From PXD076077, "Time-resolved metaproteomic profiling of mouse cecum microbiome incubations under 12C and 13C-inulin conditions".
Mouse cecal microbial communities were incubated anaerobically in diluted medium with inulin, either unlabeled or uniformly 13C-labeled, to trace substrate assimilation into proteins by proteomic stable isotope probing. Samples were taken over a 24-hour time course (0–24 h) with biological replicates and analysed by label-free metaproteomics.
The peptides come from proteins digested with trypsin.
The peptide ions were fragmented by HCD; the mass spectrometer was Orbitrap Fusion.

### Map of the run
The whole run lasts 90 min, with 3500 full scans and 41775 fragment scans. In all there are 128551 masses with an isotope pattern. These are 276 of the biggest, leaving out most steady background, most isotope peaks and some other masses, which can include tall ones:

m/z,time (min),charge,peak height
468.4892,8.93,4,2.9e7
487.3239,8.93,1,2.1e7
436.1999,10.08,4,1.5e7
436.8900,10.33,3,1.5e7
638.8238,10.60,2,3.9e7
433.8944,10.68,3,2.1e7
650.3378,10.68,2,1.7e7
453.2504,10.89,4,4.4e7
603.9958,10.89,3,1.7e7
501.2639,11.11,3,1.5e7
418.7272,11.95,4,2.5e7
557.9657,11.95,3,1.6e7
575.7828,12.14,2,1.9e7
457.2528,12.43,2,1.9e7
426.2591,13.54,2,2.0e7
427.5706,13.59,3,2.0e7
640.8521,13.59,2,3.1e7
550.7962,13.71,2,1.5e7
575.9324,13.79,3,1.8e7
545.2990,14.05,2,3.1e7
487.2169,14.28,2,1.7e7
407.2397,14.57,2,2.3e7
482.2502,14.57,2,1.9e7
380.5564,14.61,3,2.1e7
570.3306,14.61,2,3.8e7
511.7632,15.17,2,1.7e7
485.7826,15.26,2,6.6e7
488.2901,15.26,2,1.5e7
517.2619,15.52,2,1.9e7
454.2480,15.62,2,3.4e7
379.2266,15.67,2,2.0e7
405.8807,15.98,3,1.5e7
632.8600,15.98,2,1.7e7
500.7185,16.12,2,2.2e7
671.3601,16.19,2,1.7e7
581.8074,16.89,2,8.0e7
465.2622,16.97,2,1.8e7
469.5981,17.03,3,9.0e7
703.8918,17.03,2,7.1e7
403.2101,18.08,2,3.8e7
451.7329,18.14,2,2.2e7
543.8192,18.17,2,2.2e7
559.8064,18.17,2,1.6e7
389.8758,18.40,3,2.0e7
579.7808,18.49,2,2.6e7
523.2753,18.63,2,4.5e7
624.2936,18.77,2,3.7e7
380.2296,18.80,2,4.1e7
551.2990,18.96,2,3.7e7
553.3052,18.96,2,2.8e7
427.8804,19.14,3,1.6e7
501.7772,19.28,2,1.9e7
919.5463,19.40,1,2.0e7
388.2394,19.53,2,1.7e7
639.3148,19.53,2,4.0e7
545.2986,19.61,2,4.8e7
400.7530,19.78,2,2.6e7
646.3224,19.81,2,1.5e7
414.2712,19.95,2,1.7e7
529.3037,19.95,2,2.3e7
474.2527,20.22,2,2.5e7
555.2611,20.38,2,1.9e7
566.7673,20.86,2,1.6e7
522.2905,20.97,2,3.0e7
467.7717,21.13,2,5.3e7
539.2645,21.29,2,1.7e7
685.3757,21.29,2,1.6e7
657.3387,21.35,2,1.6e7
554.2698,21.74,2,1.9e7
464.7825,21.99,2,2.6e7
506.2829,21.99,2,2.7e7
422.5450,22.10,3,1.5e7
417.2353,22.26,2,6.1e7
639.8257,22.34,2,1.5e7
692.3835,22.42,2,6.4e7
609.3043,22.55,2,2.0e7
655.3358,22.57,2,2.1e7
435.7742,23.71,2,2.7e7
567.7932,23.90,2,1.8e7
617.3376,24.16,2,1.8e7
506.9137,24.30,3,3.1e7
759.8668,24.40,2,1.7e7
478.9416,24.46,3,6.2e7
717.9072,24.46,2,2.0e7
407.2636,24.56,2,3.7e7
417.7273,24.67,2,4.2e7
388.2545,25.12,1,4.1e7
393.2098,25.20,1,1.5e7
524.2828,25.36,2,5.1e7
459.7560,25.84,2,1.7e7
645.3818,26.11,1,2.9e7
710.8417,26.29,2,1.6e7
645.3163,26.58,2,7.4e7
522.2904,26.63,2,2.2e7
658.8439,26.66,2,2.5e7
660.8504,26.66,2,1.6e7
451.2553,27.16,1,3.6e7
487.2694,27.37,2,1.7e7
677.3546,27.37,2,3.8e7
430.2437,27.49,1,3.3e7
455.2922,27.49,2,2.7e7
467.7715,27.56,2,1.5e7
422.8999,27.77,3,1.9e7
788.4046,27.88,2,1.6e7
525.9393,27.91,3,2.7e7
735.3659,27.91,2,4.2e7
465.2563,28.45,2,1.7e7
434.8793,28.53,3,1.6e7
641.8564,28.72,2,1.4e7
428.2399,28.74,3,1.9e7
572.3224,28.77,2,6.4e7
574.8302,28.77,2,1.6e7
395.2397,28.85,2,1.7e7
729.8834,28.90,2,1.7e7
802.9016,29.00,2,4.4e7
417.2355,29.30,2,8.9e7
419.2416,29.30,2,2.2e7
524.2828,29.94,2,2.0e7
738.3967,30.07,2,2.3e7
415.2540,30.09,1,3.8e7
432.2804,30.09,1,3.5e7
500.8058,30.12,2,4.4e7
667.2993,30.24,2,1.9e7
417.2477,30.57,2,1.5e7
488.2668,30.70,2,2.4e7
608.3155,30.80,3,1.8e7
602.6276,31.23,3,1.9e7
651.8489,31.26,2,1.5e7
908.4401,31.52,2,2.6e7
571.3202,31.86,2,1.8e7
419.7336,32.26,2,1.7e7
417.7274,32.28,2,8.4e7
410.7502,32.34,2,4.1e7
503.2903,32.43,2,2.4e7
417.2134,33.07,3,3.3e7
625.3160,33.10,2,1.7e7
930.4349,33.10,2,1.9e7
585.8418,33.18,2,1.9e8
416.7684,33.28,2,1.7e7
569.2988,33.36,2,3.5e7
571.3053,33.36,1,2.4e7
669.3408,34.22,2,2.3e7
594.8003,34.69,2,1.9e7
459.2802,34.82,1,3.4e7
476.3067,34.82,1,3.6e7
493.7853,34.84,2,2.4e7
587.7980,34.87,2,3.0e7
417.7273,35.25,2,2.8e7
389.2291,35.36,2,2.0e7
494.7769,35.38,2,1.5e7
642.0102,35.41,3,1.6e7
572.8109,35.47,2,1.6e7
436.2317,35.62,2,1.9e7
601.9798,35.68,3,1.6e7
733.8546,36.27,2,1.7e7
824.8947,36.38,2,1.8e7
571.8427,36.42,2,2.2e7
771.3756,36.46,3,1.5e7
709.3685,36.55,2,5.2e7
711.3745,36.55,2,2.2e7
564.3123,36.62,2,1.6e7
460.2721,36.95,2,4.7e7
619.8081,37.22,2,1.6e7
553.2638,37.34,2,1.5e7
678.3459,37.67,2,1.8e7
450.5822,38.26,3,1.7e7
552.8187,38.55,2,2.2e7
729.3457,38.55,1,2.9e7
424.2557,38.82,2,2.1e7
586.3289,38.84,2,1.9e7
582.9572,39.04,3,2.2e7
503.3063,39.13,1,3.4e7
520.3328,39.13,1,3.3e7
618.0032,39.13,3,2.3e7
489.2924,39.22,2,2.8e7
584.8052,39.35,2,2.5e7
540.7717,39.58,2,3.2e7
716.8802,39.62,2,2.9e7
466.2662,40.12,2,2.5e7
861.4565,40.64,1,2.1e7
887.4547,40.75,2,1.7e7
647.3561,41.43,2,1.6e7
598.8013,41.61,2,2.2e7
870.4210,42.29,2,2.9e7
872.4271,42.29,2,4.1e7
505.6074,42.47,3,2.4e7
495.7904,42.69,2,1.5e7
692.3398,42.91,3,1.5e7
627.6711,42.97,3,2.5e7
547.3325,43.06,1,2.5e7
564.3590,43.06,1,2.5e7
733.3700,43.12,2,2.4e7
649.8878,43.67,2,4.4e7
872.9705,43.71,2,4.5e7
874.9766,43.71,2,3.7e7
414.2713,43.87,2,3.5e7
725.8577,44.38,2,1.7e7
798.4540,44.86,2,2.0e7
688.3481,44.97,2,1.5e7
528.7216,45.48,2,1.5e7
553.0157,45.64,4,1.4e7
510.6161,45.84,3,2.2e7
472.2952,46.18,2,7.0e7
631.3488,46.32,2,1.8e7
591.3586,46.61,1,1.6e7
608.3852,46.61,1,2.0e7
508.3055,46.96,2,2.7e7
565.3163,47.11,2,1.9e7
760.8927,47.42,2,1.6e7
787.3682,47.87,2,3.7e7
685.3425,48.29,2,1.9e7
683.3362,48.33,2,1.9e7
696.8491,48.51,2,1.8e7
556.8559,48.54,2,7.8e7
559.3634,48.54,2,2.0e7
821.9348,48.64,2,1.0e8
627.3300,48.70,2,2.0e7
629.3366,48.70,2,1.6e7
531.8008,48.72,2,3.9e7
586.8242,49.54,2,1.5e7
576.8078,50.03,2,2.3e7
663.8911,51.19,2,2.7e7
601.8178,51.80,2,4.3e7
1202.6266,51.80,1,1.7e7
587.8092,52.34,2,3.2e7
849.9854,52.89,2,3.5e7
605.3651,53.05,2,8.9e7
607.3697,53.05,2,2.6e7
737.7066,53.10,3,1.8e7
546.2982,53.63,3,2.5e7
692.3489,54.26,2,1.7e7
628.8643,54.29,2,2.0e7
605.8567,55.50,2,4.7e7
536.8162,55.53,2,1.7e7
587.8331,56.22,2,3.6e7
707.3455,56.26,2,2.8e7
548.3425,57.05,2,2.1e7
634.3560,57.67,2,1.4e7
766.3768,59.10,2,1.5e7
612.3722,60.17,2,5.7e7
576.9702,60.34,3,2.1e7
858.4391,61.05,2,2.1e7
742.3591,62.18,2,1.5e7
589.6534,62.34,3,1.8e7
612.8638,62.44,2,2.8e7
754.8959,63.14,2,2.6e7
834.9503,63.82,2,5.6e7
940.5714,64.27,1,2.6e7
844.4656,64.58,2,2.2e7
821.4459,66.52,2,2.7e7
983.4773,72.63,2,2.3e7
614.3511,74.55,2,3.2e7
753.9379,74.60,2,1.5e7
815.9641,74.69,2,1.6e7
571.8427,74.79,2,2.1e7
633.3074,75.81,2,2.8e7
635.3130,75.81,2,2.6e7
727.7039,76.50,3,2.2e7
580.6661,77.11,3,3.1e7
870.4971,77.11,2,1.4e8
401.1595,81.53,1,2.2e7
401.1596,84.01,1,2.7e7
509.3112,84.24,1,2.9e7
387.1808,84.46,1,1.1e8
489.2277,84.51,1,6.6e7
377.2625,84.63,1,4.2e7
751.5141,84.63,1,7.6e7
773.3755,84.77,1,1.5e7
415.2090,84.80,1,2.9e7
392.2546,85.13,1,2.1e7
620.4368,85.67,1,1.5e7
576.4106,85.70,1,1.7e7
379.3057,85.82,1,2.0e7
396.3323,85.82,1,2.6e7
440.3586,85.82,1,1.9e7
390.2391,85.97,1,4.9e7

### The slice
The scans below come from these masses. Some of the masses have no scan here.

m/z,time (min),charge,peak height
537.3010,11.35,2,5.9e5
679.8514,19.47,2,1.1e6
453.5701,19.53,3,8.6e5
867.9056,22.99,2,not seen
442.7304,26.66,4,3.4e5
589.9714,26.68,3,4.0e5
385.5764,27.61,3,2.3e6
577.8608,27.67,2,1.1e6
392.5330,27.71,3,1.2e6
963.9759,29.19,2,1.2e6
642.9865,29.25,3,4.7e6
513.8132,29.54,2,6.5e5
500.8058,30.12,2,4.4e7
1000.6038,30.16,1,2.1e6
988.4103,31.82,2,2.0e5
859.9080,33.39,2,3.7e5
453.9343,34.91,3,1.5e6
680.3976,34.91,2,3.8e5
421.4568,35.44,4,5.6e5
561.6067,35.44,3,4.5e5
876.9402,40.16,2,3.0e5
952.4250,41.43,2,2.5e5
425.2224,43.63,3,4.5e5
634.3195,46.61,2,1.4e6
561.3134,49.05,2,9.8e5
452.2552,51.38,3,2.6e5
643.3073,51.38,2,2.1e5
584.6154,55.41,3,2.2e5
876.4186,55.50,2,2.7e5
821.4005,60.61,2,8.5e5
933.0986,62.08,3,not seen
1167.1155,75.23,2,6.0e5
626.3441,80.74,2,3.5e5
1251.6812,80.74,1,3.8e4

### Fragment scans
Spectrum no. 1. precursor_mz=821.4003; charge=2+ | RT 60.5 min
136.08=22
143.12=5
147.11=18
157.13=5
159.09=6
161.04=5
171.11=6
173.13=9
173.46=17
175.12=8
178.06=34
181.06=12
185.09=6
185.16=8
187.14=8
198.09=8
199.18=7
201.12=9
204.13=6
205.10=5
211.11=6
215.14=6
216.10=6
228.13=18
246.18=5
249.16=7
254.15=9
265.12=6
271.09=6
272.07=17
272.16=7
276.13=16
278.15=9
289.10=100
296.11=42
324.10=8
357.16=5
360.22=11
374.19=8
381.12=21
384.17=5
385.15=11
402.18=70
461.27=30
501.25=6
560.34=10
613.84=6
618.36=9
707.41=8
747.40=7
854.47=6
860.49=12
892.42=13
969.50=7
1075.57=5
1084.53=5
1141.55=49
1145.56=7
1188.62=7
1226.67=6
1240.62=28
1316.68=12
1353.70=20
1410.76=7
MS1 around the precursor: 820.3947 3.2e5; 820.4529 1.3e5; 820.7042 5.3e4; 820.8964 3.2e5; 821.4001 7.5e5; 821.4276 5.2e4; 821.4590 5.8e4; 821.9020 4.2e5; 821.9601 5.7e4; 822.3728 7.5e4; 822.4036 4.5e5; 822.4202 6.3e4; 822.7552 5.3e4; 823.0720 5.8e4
Rank 1: C[+57.0215]YGANDVLEGVAIMK picked at isotope +2
Posterior probability: 0.90
Identified fragments:
  136.08 imm(Y)
  147.11 y1
  278.15 y2
  296.11 a2
  324.10 b2
  381.12 b3
  618.36 y6
  747.40 y7
  860.49 y8
  1188.62 y11
  1316.68 y13

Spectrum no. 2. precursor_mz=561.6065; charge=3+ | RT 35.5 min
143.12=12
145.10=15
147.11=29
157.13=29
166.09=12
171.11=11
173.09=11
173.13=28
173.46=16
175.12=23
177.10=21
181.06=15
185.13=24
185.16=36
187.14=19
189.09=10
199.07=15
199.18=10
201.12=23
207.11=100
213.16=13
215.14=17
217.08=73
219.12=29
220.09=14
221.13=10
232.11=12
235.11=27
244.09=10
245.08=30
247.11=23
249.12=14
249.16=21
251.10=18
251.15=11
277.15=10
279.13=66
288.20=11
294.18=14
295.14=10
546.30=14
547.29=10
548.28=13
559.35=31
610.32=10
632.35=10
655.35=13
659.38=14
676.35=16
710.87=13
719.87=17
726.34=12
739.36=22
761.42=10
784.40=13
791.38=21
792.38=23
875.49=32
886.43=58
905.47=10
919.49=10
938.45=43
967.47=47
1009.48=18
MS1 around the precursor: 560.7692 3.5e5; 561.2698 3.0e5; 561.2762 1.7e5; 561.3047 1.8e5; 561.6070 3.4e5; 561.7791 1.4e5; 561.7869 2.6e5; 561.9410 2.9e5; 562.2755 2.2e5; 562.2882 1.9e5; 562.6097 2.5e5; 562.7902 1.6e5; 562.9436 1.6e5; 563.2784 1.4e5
Rank 1: DEETLKPHEYFFK
Posterior probability: 0.99
Identified fragments:
  147.11 y1
  217.08 a2
  221.13 y3 2+
  245.08 b2
  277.15 y2-NH3
  294.18 y2
  548.28 y8 2+
  655.35 y10 2+
  710.87 y11-H2O 2+
  719.87 y11 2+
  784.40 y12 2+
  967.47 y7

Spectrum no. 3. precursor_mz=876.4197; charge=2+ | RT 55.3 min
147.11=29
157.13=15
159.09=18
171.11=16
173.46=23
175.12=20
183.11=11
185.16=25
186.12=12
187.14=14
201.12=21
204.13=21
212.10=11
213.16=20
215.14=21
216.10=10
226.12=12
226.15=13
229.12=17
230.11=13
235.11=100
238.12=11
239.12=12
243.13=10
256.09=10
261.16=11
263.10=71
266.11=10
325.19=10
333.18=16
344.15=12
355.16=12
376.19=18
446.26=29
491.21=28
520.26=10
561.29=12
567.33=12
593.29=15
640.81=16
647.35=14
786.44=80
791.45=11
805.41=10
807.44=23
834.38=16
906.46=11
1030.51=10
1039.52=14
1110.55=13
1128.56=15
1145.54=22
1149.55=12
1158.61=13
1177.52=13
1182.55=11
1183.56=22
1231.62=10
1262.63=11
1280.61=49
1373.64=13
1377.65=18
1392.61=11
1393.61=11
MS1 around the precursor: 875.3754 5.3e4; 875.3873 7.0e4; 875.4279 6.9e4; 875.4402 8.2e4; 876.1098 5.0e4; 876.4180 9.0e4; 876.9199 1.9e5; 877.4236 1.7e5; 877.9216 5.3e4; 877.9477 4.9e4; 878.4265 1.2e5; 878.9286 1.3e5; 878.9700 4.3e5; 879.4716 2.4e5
Rank 1: VLFSQDDIEEIC[+57.0215]QR
Posterior probability: 0.90
Identified fragments:
  175.12 y1
  185.16 a2
  213.16 b2
  834.38 y6
  1177.52 y9
  1392.61 y11
  1393.61 y11 iso1

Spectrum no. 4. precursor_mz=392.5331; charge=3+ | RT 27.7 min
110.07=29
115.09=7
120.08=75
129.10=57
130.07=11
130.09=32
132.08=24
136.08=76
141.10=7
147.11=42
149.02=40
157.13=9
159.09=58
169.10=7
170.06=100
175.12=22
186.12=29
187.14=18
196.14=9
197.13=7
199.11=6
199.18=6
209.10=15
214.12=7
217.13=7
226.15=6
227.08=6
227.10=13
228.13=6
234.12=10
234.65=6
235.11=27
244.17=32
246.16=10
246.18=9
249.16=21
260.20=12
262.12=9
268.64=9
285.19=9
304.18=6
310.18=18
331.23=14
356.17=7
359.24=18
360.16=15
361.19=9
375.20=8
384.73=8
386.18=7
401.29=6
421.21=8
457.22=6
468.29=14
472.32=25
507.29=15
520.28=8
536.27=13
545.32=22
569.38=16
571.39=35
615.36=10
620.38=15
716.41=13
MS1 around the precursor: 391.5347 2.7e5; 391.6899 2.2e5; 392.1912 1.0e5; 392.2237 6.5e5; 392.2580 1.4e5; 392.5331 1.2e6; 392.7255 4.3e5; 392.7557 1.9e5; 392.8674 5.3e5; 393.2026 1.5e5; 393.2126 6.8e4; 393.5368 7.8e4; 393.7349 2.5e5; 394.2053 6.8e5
Rank 1: WGSETFHALK
Posterior probability: 0.99
Identified fragments:
  110.07 imm(H)
  120.08 imm(F)
  129.10 y1-H2O
  130.09 y1-NH3
  147.11 y1
  159.09 imm(W)
  234.65 y4 2+
  260.20 y2
  331.23 y3
  356.17 internal FHA
  386.18 internal TFH
  457.22 internal TFHA
  468.29 y4
  615.36 y5
  716.41 y6

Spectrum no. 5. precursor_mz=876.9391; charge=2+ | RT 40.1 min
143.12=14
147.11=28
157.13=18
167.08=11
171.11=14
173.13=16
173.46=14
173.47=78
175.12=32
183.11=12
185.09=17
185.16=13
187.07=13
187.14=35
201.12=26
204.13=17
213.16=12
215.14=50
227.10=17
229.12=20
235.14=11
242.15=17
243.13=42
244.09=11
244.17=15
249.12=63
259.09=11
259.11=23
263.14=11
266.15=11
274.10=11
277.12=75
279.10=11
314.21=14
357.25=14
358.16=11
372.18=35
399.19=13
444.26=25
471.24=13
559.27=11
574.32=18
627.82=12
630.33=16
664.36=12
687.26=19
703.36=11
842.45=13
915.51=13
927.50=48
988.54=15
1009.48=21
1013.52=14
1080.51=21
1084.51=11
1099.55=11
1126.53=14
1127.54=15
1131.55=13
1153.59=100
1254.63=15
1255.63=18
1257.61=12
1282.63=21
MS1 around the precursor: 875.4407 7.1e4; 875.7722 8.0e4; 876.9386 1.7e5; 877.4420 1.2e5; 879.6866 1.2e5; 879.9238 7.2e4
Rank 1: IEEVEPEPSLGNGGLGR
Posterior probability: 0.90
Identified fragments:
  175.12 y1
  215.14 a2
  243.13 b2
  358.16 internal EEV
  372.18 b3
  471.24 b4
  630.33 y7
  927.50 y10
  1153.59 y12
  1282.63 y13

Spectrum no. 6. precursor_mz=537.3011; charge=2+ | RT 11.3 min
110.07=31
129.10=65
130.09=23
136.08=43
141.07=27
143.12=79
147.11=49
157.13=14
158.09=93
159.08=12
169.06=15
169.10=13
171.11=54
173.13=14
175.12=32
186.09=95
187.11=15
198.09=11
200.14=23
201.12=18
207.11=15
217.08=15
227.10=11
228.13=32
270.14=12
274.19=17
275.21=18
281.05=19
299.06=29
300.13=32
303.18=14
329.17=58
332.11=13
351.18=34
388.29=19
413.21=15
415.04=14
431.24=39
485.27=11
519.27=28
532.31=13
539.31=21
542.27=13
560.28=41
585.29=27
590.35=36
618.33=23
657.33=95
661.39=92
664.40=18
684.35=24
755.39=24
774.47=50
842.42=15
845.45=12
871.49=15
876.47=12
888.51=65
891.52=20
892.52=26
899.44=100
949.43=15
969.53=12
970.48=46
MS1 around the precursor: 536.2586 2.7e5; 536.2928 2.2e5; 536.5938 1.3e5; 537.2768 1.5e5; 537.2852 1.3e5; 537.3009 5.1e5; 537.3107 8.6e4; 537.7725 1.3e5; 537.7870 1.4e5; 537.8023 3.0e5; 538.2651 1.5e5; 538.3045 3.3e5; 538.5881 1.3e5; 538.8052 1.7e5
Rank 1: NANLASDLKK
Posterior probability: 0.99
Identified fragments:
  129.10 y1-H2O
  130.09 y1-NH3
  147.11 y1
  158.09 a2
  169.06 b2-NH3
  186.09 b2
  275.21 y2
  300.13 b3
  388.29 y3
  413.21 b4
  590.35 y5
  661.39 y6
  774.47 y7
  871.49 y8-NH3
  888.51 y8

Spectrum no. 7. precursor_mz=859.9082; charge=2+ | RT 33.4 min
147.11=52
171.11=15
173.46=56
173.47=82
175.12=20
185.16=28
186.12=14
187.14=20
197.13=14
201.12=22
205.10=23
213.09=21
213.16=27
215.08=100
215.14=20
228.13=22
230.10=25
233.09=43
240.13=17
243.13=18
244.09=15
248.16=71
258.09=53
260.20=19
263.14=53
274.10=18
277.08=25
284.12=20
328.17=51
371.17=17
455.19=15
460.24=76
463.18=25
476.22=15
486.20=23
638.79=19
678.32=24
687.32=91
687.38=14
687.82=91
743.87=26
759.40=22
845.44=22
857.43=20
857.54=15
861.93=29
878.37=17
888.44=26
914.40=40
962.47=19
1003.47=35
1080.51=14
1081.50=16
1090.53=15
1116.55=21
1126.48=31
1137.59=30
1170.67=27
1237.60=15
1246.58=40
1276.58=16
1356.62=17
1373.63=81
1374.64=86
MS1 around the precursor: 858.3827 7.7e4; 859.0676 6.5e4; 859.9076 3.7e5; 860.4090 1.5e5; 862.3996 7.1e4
Rank 1: MTLPC[+57.0215]LDENGKPDTK
Posterior probability: 0.99
Identified fragments:
  147.11 y1
  205.10 a2
  215.08 b2-H2O
  233.09 b2
  248.16 y2
  328.17 b3-H2O
  371.17 internal LPC[+57.0215]
  460.24 y4
  486.20 internal PC[+57.0215]LD
  638.79 y11 2+
  678.32 y12-H2O 2+
  687.32 y12 2+
  687.82 y12 2+ iso1
  743.87 y13 2+
  759.40 y7
  888.44 y8
  1003.47 y9
  1116.55 y10
  1276.58 y11
  1356.62 b12
  1373.63 y12
  1374.64 y12 iso1

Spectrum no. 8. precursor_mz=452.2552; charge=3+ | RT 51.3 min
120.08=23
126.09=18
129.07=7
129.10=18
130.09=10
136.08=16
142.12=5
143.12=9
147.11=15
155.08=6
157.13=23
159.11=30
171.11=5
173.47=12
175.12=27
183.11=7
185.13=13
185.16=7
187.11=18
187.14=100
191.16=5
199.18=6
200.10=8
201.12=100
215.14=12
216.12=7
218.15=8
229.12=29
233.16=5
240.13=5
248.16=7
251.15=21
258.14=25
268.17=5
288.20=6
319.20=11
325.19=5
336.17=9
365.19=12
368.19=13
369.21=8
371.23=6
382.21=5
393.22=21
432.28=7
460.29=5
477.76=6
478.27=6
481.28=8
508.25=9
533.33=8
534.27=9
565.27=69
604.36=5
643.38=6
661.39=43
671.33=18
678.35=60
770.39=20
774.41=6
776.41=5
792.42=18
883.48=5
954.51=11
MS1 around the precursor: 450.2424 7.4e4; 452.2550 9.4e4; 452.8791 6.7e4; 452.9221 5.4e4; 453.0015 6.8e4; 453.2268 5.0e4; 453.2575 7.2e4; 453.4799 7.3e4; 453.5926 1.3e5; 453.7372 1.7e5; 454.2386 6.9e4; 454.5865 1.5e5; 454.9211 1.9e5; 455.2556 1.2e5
Rank 1: TISVAIVHIMDR
Posterior probability: 0.99
Identified fragments:
  175.12 y1
  187.14 a2
  215.14 b2
  240.13 internal SVA-H2O
  258.14 internal SVA
  336.17 y5 2+
  371.23 internal ISVA
  477.76 y8 2+
  534.27 y4
  671.33 y5
  770.39 y6
  883.48 y7
  954.51 y8

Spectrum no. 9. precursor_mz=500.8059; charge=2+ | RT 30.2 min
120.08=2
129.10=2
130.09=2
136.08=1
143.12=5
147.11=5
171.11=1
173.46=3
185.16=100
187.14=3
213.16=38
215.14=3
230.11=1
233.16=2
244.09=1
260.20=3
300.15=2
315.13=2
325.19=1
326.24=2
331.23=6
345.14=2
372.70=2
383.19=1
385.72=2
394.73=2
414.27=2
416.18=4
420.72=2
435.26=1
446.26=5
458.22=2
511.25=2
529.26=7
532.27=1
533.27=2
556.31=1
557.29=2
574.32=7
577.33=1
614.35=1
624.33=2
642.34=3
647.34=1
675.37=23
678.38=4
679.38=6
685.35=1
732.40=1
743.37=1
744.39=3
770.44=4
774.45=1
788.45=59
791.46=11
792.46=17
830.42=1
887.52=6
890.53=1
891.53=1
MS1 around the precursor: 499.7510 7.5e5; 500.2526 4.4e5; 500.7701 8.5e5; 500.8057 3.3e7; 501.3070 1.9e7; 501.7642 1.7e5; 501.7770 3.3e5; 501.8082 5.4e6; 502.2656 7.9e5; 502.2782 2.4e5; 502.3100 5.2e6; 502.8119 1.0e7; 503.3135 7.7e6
Rank 1: LVLTQDAIK
Posterior probability: 0.99
Identified fragments:
  129.10 y1-H2O
  130.09 y1-NH3
  147.11 y1
  185.16 a2
  187.14 internal LT-CO
  213.16 b2
  215.14 internal LT
  230.11 internal TQ
  244.09 internal QD
  260.20 y2
  300.15 internal DAI
  315.13 internal QDA
  326.24 b3
  331.23 y3
  345.14 internal TQD
  385.72 y7-H2O 2+
  394.73 y7 2+
  416.18 internal TQDA
  435.26 y8-H2O 2+
  446.26 y4
  458.22 internal LTQD
  556.31 y5-H2O
  557.29 y5-NH3
  574.32 y5
  675.37 y6
  770.44 y7-H2O
  788.45 y7
  887.52 y8

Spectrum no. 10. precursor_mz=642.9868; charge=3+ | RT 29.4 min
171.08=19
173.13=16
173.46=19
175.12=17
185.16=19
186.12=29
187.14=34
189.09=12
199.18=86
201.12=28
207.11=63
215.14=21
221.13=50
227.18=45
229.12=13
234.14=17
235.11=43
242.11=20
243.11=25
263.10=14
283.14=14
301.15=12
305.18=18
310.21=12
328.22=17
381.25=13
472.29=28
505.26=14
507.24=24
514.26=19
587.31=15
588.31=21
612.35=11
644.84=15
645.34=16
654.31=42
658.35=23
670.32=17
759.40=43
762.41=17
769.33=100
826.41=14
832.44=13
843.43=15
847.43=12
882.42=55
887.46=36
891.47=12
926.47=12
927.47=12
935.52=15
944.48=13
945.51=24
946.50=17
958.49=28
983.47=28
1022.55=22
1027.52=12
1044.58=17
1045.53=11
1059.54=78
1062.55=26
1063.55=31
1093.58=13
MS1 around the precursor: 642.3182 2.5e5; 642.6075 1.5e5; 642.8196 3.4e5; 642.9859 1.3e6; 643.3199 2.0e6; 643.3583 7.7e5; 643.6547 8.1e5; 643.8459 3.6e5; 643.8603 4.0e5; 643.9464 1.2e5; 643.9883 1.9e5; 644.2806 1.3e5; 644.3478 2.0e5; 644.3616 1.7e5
Rank 1: YAGKPAPTGTTLDFSDASK
Posterior probability: 0.99
Identified fragments:
  207.11 a2
  234.14 y2
  235.11 b2
  305.18 y3
  507.24 y5
  514.26 b11-H2O 2+
  588.31 b6
  654.31 y6
  670.32 y13 2+
  769.33 y7
  826.41 b9-NH3
  843.43 b9
  882.42 y8
  926.47 b10-H2O
  927.47 b10-H2O iso1
  944.48 b10
  983.47 y9
  1027.52 b11-H2O
  1045.53 b11

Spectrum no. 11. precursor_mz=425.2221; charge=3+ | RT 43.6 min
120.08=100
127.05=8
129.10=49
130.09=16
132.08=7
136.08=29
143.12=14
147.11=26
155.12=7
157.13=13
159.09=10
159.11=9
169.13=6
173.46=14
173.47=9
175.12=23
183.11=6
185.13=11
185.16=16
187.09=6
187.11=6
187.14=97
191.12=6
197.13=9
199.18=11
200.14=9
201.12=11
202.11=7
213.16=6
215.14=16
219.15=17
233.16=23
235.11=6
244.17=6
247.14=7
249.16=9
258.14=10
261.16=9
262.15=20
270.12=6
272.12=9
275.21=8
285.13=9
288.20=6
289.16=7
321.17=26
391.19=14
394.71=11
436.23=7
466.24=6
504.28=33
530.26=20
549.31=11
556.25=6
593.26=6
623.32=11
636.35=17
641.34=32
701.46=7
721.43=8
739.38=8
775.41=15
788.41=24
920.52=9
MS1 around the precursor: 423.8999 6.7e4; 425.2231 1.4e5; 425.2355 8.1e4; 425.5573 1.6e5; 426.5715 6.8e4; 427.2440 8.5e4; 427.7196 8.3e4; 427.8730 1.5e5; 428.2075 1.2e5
Rank 1: TLGDVFHIESR
Posterior probability: 0.98
Identified fragments:
  120.08 imm(F)
  175.12 y1
  187.14 a2
  197.13 b2-H2O
  215.14 b2
  219.15 internal VF-CO
  244.17 a3
  247.14 internal VF
  262.15 y2
  272.12 internal GDV
  285.13 internal FH
  321.17 y5 2+
  391.19 y3
  394.71 y6 2+
  504.28 y4
  530.26 y9 2+
  641.34 y5
  788.41 y6

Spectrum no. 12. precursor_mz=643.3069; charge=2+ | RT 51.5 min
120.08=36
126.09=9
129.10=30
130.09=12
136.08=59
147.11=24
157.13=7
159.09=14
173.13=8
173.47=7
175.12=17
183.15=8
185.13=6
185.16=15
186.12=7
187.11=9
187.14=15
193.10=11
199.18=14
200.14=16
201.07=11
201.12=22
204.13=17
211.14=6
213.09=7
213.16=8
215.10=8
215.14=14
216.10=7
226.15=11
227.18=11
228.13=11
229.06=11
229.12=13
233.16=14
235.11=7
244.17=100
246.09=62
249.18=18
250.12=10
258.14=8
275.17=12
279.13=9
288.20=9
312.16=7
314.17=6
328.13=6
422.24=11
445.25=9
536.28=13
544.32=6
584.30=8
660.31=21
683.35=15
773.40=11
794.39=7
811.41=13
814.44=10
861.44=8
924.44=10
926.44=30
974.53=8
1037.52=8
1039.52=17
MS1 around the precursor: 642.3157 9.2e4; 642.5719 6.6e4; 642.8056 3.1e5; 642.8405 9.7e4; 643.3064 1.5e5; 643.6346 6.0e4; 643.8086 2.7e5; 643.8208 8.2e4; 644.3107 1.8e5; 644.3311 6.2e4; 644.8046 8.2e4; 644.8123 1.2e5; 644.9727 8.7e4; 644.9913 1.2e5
Rank 1: MNIFDQM[+15.9949]LTR picked at isotope +1
Posterior probability: 0.45
Runners-up: MNIDFQM[+15.9949]LTR picked at isotope +1 (confidence 0.05)
The order of two neighbouring residues is in doubt.
Identified fragments for the first candidate:
  120.08 imm(F)
  175.12 y1
  229.06 b2-NH3
  246.09 b2
  536.28 y4
  926.44 y7
  1039.52 y8

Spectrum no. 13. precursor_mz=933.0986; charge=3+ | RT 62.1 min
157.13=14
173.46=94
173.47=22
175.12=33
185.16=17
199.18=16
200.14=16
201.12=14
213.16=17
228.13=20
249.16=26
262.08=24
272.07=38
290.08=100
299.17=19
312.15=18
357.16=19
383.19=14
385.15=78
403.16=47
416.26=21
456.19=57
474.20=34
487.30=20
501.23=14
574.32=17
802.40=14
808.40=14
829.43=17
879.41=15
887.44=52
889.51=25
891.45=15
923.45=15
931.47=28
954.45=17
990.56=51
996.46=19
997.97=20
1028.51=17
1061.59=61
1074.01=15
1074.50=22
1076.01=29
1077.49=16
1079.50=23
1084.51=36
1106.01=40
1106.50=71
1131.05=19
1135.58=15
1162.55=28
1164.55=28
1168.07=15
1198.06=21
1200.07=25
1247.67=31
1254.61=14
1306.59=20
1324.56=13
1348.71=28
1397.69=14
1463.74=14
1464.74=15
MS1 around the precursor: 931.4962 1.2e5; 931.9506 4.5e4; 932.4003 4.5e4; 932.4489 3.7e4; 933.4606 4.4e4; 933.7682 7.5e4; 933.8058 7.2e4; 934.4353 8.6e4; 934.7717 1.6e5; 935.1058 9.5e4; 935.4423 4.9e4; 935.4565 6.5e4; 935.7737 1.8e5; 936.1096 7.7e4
Rank 1: EC[+57.0215]IALGYSSVM[+15.9949]FDGHNLPTDENLAK
Posterior probability: 0.90
Identified fragments:
  200.14 y2-H2O
  201.12 y2-NH3
  262.08 a2
  272.07 b2-H2O
  290.08 b2
  299.17 internal NLA
  385.15 b3-H2O
  403.16 b3
  456.19 b4-H2O
  474.20 b4
  574.32 y5
  887.44 y8
  1074.01 y20-CH4SO 2+
  1074.50 y20-CH4SO 2+ iso1
  1077.49 y19 2+
  1106.01 y20 2+
  1106.50 y20 2+ iso1
  1162.55 y21 2+
  1198.06 y22 2+
  1254.61 y23 2+

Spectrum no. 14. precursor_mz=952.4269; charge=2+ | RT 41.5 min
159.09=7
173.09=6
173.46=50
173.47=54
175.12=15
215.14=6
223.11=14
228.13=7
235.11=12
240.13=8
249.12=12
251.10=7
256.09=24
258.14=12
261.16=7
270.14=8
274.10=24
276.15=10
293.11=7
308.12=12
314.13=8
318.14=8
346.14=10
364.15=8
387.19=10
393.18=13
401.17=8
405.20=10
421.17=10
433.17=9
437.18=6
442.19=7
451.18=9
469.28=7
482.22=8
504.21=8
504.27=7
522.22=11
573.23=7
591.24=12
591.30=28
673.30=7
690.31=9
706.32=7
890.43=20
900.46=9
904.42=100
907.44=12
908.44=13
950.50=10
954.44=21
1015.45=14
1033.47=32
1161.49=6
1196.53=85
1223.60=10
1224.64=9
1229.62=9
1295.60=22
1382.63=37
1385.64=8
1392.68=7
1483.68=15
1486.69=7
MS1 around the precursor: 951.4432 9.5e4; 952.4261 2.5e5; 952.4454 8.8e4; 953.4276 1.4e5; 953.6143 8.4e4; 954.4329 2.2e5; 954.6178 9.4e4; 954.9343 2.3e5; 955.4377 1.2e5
Rank 1: ASDFTSVYEPTDSVEEK
Posterior probability: 0.99
Identified fragments:
  249.12 internal FT
  256.09 b3-H2O
  258.14 y2-H2O
  274.10 b3
  276.15 y2
  293.11 internal YE
  314.13 internal PTD
  346.14 internal DFT-H2O
  364.15 internal DFT
  387.19 y3-H2O
  393.18 a4
  401.17 internal PTDS
  405.20 y3
  421.17 b4
  451.18 internal SDFT
  504.21 b5-H2O
  504.27 y4
  522.22 b5
  591.24 b6-H2O
  591.30 y5
  690.31 b7-H2O
  706.32 y6
  904.42 y8
  1015.45 y9-H2O
  1033.47 y9
  1196.53 y10
  1295.60 y11
  1382.63 y12
  1483.68 y13

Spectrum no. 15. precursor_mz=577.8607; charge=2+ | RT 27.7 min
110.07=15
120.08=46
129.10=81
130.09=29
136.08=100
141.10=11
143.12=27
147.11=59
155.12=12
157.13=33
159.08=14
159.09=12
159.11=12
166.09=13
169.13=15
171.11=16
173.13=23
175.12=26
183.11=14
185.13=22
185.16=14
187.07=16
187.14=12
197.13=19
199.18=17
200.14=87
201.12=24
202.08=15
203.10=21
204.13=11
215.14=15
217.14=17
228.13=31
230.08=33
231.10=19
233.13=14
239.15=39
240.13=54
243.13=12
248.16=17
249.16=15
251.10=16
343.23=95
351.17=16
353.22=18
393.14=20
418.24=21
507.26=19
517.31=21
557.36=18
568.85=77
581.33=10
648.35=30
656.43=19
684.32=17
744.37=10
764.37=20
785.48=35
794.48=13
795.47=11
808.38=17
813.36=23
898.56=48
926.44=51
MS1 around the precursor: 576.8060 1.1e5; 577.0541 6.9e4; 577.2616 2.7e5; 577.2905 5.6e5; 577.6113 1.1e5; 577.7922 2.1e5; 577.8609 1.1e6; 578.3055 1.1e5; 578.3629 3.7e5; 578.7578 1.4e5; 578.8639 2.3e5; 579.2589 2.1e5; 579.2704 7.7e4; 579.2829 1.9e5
Rank 1: QKIEVTIPVK
Posterior probability: 0.99
Identified fragments:
  129.10 y1-H2O
  130.09 y1-NH3
  147.11 y1
  239.15 b2-H2O
  240.13 b2-NH3
  343.23 y3
  353.22 b3-NH3
  557.36 y5
  568.85 prec-H2O 2+
  581.33 b5-NH3
  656.43 y6
  785.48 y7
  794.48 b7-H2O
  898.56 y8

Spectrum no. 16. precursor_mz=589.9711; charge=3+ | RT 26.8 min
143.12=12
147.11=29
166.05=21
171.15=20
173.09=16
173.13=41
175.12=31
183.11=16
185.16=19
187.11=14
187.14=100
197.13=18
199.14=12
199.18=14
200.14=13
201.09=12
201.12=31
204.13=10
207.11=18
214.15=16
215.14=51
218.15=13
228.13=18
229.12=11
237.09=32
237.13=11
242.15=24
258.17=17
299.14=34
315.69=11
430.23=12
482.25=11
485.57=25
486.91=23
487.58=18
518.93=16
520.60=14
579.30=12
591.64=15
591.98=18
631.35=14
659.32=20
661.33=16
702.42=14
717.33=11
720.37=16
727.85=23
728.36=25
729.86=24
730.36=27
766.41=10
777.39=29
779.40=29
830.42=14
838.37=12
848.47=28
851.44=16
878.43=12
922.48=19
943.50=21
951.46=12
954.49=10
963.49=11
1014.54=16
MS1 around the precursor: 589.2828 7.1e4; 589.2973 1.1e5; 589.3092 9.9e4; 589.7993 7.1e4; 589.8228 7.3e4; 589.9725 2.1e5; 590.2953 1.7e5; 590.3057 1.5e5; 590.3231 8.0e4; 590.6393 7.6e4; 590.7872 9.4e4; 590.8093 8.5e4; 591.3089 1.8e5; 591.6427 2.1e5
Rank 1: TIVHENESIDDALRR
Posterior probability: 0.90
Identified fragments:
  175.12 y1
  187.14 a2
  197.13 b2-H2O
  215.14 b2
  258.17 y4 2+
  315.69 y5 2+
  485.57 y12 3+
  659.32 y11 2+
  727.85 y12 2+
  728.36 y12 2+ iso1
  777.39 y13 2+

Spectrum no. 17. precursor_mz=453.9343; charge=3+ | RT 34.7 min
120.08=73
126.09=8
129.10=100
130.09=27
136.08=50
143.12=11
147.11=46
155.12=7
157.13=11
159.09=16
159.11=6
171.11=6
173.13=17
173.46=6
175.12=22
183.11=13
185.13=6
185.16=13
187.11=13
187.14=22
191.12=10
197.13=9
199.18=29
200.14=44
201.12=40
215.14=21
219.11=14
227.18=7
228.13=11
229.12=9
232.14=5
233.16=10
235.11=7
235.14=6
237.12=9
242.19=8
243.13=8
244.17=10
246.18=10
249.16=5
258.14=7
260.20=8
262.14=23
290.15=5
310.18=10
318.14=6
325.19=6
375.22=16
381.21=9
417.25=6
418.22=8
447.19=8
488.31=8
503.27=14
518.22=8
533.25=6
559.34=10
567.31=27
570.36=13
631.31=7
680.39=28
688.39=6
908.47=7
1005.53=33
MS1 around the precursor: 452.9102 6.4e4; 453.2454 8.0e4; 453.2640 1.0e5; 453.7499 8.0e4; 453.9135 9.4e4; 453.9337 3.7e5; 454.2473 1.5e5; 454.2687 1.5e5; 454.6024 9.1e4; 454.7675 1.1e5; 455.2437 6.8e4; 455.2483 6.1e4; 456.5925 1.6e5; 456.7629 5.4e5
Rank 1: KLLPEEYNLLK
Posterior probability: 0.95
Identified fragments:
  129.10 y1-H2O
  130.09 y1-NH3
  136.08 imm(Y)
  147.11 y1
  187.14 y3 2+
  242.19 b2
  244.17 y4 2+
  260.20 y2
  381.21 y6-H2O 2+
  503.27 y8 2+
  680.39 prec 2+
  908.47 y7
  1005.53 y8

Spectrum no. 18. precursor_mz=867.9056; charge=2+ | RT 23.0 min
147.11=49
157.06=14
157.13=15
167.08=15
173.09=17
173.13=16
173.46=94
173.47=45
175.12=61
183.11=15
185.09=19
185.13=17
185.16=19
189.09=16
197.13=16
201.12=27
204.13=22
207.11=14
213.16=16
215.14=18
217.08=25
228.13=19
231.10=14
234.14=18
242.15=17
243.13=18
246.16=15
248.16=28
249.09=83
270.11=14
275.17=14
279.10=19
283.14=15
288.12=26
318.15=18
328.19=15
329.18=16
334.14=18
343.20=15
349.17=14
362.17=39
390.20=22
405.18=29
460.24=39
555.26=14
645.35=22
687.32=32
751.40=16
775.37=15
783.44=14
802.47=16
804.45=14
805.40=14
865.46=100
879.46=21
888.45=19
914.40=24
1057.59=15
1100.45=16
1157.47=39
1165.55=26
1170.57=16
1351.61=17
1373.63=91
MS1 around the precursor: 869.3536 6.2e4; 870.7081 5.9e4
Relative to scan 7, this peptide measures about 15.99 Da heavier. The peaks in common include scan 7's y1, y2, y4, y8, y12 and y12 2+. Shifted by that mass: that scan's b2 to 249.09.
Rank 1: M[+15.9949]TLPC[+57.0215]LDENGKPDTK
Posterior probability: 0.99
Identified fragments:
  147.11 y1
  185.09 b2-CH4SO
  248.16 y2
  249.09 b2
  362.17 b3
  460.24 y4
  555.26 b5-CH4SO
  645.35 y6
  687.32 y12 2+
  888.45 y8
  1373.63 y12

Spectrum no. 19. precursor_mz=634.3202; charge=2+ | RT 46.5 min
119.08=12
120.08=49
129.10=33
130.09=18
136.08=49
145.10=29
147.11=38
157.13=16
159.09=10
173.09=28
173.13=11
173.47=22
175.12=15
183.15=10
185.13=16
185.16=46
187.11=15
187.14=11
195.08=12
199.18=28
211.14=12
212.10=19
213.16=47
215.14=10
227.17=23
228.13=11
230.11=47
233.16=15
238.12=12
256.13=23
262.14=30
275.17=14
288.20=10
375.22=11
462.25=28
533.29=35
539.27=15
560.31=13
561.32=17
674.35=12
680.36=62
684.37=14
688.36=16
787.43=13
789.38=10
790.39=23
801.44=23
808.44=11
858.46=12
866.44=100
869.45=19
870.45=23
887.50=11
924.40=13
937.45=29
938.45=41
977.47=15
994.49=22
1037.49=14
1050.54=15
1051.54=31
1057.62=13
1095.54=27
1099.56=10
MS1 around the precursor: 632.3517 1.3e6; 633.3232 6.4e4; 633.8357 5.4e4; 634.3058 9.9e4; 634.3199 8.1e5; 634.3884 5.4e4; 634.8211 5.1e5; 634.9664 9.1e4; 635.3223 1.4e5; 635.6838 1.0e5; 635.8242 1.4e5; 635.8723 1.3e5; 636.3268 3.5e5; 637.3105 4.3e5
Rank 1: ATTQWFASIDK
Posterior probability: 0.99
Identified fragments:
  120.08 imm(F)
  129.10 y1-H2O
  130.09 y1-NH3
  145.10 a2
  147.11 y1
  159.09 imm(W)
  173.09 b2
  256.13 b3-H2O
  262.14 y2
  375.22 y3
  462.25 y4
  533.29 y5
  539.27 y9-H2O 2+
  680.36 y6
  866.44 y7
  977.47 y8-NH3
  994.49 y8
  1095.54 y9

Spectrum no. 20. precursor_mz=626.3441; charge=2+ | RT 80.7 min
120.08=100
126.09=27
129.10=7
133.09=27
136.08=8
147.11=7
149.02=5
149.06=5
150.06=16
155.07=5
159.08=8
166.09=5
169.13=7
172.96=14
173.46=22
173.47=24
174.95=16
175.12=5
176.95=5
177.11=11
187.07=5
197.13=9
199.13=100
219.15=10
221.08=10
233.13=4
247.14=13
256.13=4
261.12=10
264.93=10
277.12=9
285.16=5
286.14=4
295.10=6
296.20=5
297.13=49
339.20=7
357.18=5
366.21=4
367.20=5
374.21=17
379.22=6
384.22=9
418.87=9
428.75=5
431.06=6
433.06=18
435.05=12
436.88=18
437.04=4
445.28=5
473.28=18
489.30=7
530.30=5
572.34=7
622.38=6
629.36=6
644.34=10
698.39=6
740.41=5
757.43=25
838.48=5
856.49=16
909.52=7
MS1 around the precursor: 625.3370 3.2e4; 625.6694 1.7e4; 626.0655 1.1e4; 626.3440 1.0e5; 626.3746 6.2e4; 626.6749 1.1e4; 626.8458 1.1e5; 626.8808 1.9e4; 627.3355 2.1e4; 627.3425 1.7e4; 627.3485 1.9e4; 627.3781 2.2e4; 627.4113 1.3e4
Rank 1: QVGVPYIVVFM
Posterior probability: 0.99
Identified fragments:
  120.08 imm(F)
  136.08 imm(Y)
  150.06 y1
  285.16 b3
  297.13 y2
  366.21 b4-H2O
  367.20 b4-NH3
  374.21 internal PYI
  384.22 b4
  473.28 internal VPYI
  572.34 internal PYIVV
  644.34 b6
  757.43 b7
  838.48 b8-H2O
  856.49 b8

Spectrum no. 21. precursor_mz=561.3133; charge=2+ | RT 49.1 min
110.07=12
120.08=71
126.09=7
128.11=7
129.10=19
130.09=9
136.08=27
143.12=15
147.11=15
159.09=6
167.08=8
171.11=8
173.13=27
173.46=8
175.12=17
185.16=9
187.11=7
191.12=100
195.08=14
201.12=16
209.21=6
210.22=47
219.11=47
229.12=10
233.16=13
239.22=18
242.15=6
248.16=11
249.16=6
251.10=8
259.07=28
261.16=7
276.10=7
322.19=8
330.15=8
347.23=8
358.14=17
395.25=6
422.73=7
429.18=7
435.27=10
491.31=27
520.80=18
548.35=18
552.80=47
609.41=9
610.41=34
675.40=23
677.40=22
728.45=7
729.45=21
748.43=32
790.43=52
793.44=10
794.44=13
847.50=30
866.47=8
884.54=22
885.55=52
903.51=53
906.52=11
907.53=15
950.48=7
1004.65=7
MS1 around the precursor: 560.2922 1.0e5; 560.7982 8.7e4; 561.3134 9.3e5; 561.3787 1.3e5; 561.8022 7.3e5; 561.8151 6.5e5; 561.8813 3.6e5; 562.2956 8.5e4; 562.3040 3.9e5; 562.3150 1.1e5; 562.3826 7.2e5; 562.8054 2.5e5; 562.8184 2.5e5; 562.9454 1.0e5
Rank 1: FAIDIGGSLTK
Posterior probability: 0.35
Runners-up: AFLDISQVTK (confidence 0.25); AFLDLSQVTK (confidence 0.25)
Identified fragments for the first candidate:
  120.08 imm(F)
  129.10 y1-H2O
  130.09 y1-NH3
  147.11 y1
  191.12 a2
  219.11 b2
  248.16 y2
  552.80 prec-NH3 2+
  675.40 y7
  790.43 y8
  903.51 y9

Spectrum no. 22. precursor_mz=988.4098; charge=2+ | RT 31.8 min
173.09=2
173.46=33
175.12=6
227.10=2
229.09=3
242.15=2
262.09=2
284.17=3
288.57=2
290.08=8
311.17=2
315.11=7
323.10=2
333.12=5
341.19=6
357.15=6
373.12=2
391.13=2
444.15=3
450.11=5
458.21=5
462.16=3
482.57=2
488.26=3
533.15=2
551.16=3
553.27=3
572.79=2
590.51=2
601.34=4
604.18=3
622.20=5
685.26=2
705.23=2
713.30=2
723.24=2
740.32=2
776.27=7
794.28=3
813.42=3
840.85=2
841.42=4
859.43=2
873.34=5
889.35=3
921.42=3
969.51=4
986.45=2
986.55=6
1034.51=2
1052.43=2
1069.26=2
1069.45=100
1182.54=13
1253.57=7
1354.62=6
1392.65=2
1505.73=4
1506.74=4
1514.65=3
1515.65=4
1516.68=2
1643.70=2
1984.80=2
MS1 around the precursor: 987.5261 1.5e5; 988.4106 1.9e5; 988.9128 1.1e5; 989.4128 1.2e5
Rank 1: ATC[+57.0215]EC[+57.0215]TAIPVC[+57.0215]C[+57.0215]GSAYR
Posterior probability: 0.99
Identified fragments:
  173.09 b2
  175.12 y1
  262.09 internal TC[+57.0215]
  290.08 internal C[+57.0215]E
  315.11 b3-H2O
  333.12 b3
  373.12 internal TC[+57.0215]E-H2O
  391.13 internal TC[+57.0215]E
  444.15 b4-H2O
  450.11 internal C[+57.0215]EC[+57.0215]
  462.16 b4
  551.16 internal TC[+57.0215]EC[+57.0215]
  553.27 y5
  604.18 b5-H2O
  622.20 b5
  705.23 b6-H2O
  713.30 y6
  723.24 b6
  776.27 b7-H2O
  794.28 b7
  873.34 y7
  889.35 b8-H2O
  1052.43 y9-NH3
  1069.45 y9
  1182.54 y10
  1253.57 y11
  1354.62 y12
  1514.65 y13
  1515.65 y13 iso1
  1643.70 y14

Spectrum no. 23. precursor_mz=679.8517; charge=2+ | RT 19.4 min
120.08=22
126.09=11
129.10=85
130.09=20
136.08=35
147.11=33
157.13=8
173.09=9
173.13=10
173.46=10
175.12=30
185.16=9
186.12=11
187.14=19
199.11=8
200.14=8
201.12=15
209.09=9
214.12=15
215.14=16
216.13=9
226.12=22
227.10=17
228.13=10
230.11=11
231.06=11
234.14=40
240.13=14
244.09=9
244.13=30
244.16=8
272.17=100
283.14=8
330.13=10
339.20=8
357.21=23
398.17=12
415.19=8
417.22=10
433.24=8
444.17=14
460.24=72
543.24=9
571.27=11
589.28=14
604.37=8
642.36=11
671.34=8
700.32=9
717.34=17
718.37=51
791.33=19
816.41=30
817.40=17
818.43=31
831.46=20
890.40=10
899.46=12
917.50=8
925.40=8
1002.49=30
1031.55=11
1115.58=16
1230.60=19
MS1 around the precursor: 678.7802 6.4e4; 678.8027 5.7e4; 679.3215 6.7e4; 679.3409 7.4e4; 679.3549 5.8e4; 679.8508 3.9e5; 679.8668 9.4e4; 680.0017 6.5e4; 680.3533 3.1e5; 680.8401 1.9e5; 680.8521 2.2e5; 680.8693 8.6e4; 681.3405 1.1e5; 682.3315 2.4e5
Rank 1: KDIWVQEPESK
Posterior probability: 0.99
Identified fragments:
  129.10 y1-H2O
  130.09 y1-NH3
  147.11 y1
  216.13 a2
  226.12 b2-H2O
  227.10 b2-NH3
  234.14 y2
  244.13 b2
  339.20 b3-H2O
  357.21 b3
  460.24 y4
  571.27 y5-H2O
  589.28 y5
  642.36 b5
  671.34 prec-NH3 2+
  700.32 y6-NH3
  717.34 y6
  816.41 y7
  899.46 b7
  1002.49 y8
  1115.58 y9
  1230.60 y10
Another precursor seems to contribute: AASANIIPSSTGAAK, 2+, precursor 679.87. Ions: b3 230.11, b5 415.19, y8 718.37, y9 831.46

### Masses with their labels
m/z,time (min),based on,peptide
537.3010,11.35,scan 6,NANLASDLKK
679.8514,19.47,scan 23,KDIWVQEPESK
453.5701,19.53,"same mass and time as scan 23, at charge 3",KDIWVQEPESK
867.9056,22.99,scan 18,M[+15.9949]TLPC[+57.0215]LDENGKPDTK
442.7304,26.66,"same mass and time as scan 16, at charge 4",TIVHENESIDDALRR
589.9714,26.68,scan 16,TIVHENESIDDALRR
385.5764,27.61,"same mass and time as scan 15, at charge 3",QKIEVTIPVK
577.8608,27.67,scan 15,QKIEVTIPVK
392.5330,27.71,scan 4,WGSETFHALK
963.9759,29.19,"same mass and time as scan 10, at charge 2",YAGKPAPTGTTLDFSDASK
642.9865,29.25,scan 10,YAGKPAPTGTTLDFSDASK
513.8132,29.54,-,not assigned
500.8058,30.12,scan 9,LVLTQDAIK
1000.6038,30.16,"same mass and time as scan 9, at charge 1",LVLTQDAIK
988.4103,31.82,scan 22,ATC[+57.0215]EC[+57.0215]TAIPVC[+57.0215]C[+57.0215]GSAYR
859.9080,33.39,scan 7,MTLPC[+57.0215]LDENGKPDTK
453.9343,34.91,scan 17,KLLPEEYNLLK
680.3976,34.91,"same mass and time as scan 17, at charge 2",KLLPEEYNLLK
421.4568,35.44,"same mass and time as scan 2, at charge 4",DEETLKPHEYFFK
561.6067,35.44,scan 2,DEETLKPHEYFFK
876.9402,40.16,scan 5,IEEVEPEPSLGNGGLGR
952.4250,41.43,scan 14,ASDFTSVYEPTDSVEEK
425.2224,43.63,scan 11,TLGDVFHIESR
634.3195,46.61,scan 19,ATTQWFASIDK
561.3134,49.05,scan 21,FAIDIGGSLTK (only a guess)
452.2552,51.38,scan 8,TISVAIVHIMDR
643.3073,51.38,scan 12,MNIFDQM[+15.9949]LTR picked at isotope +1 (only a guess)
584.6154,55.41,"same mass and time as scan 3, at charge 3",VLFSQDDIEEIC[+57.0215]QR
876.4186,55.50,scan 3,VLFSQDDIEEIC[+57.0215]QR
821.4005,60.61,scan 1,C[+57.0215]YGANDVLEGVAIMK picked at isotope +2
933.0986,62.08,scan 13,EC[+57.0215]IALGYSSVM[+15.9949]FDGHNLPTDENLAK
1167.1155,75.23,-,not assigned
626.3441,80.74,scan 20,QVGVPYIVVFM
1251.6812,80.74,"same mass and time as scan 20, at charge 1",QVGVPYIVVFM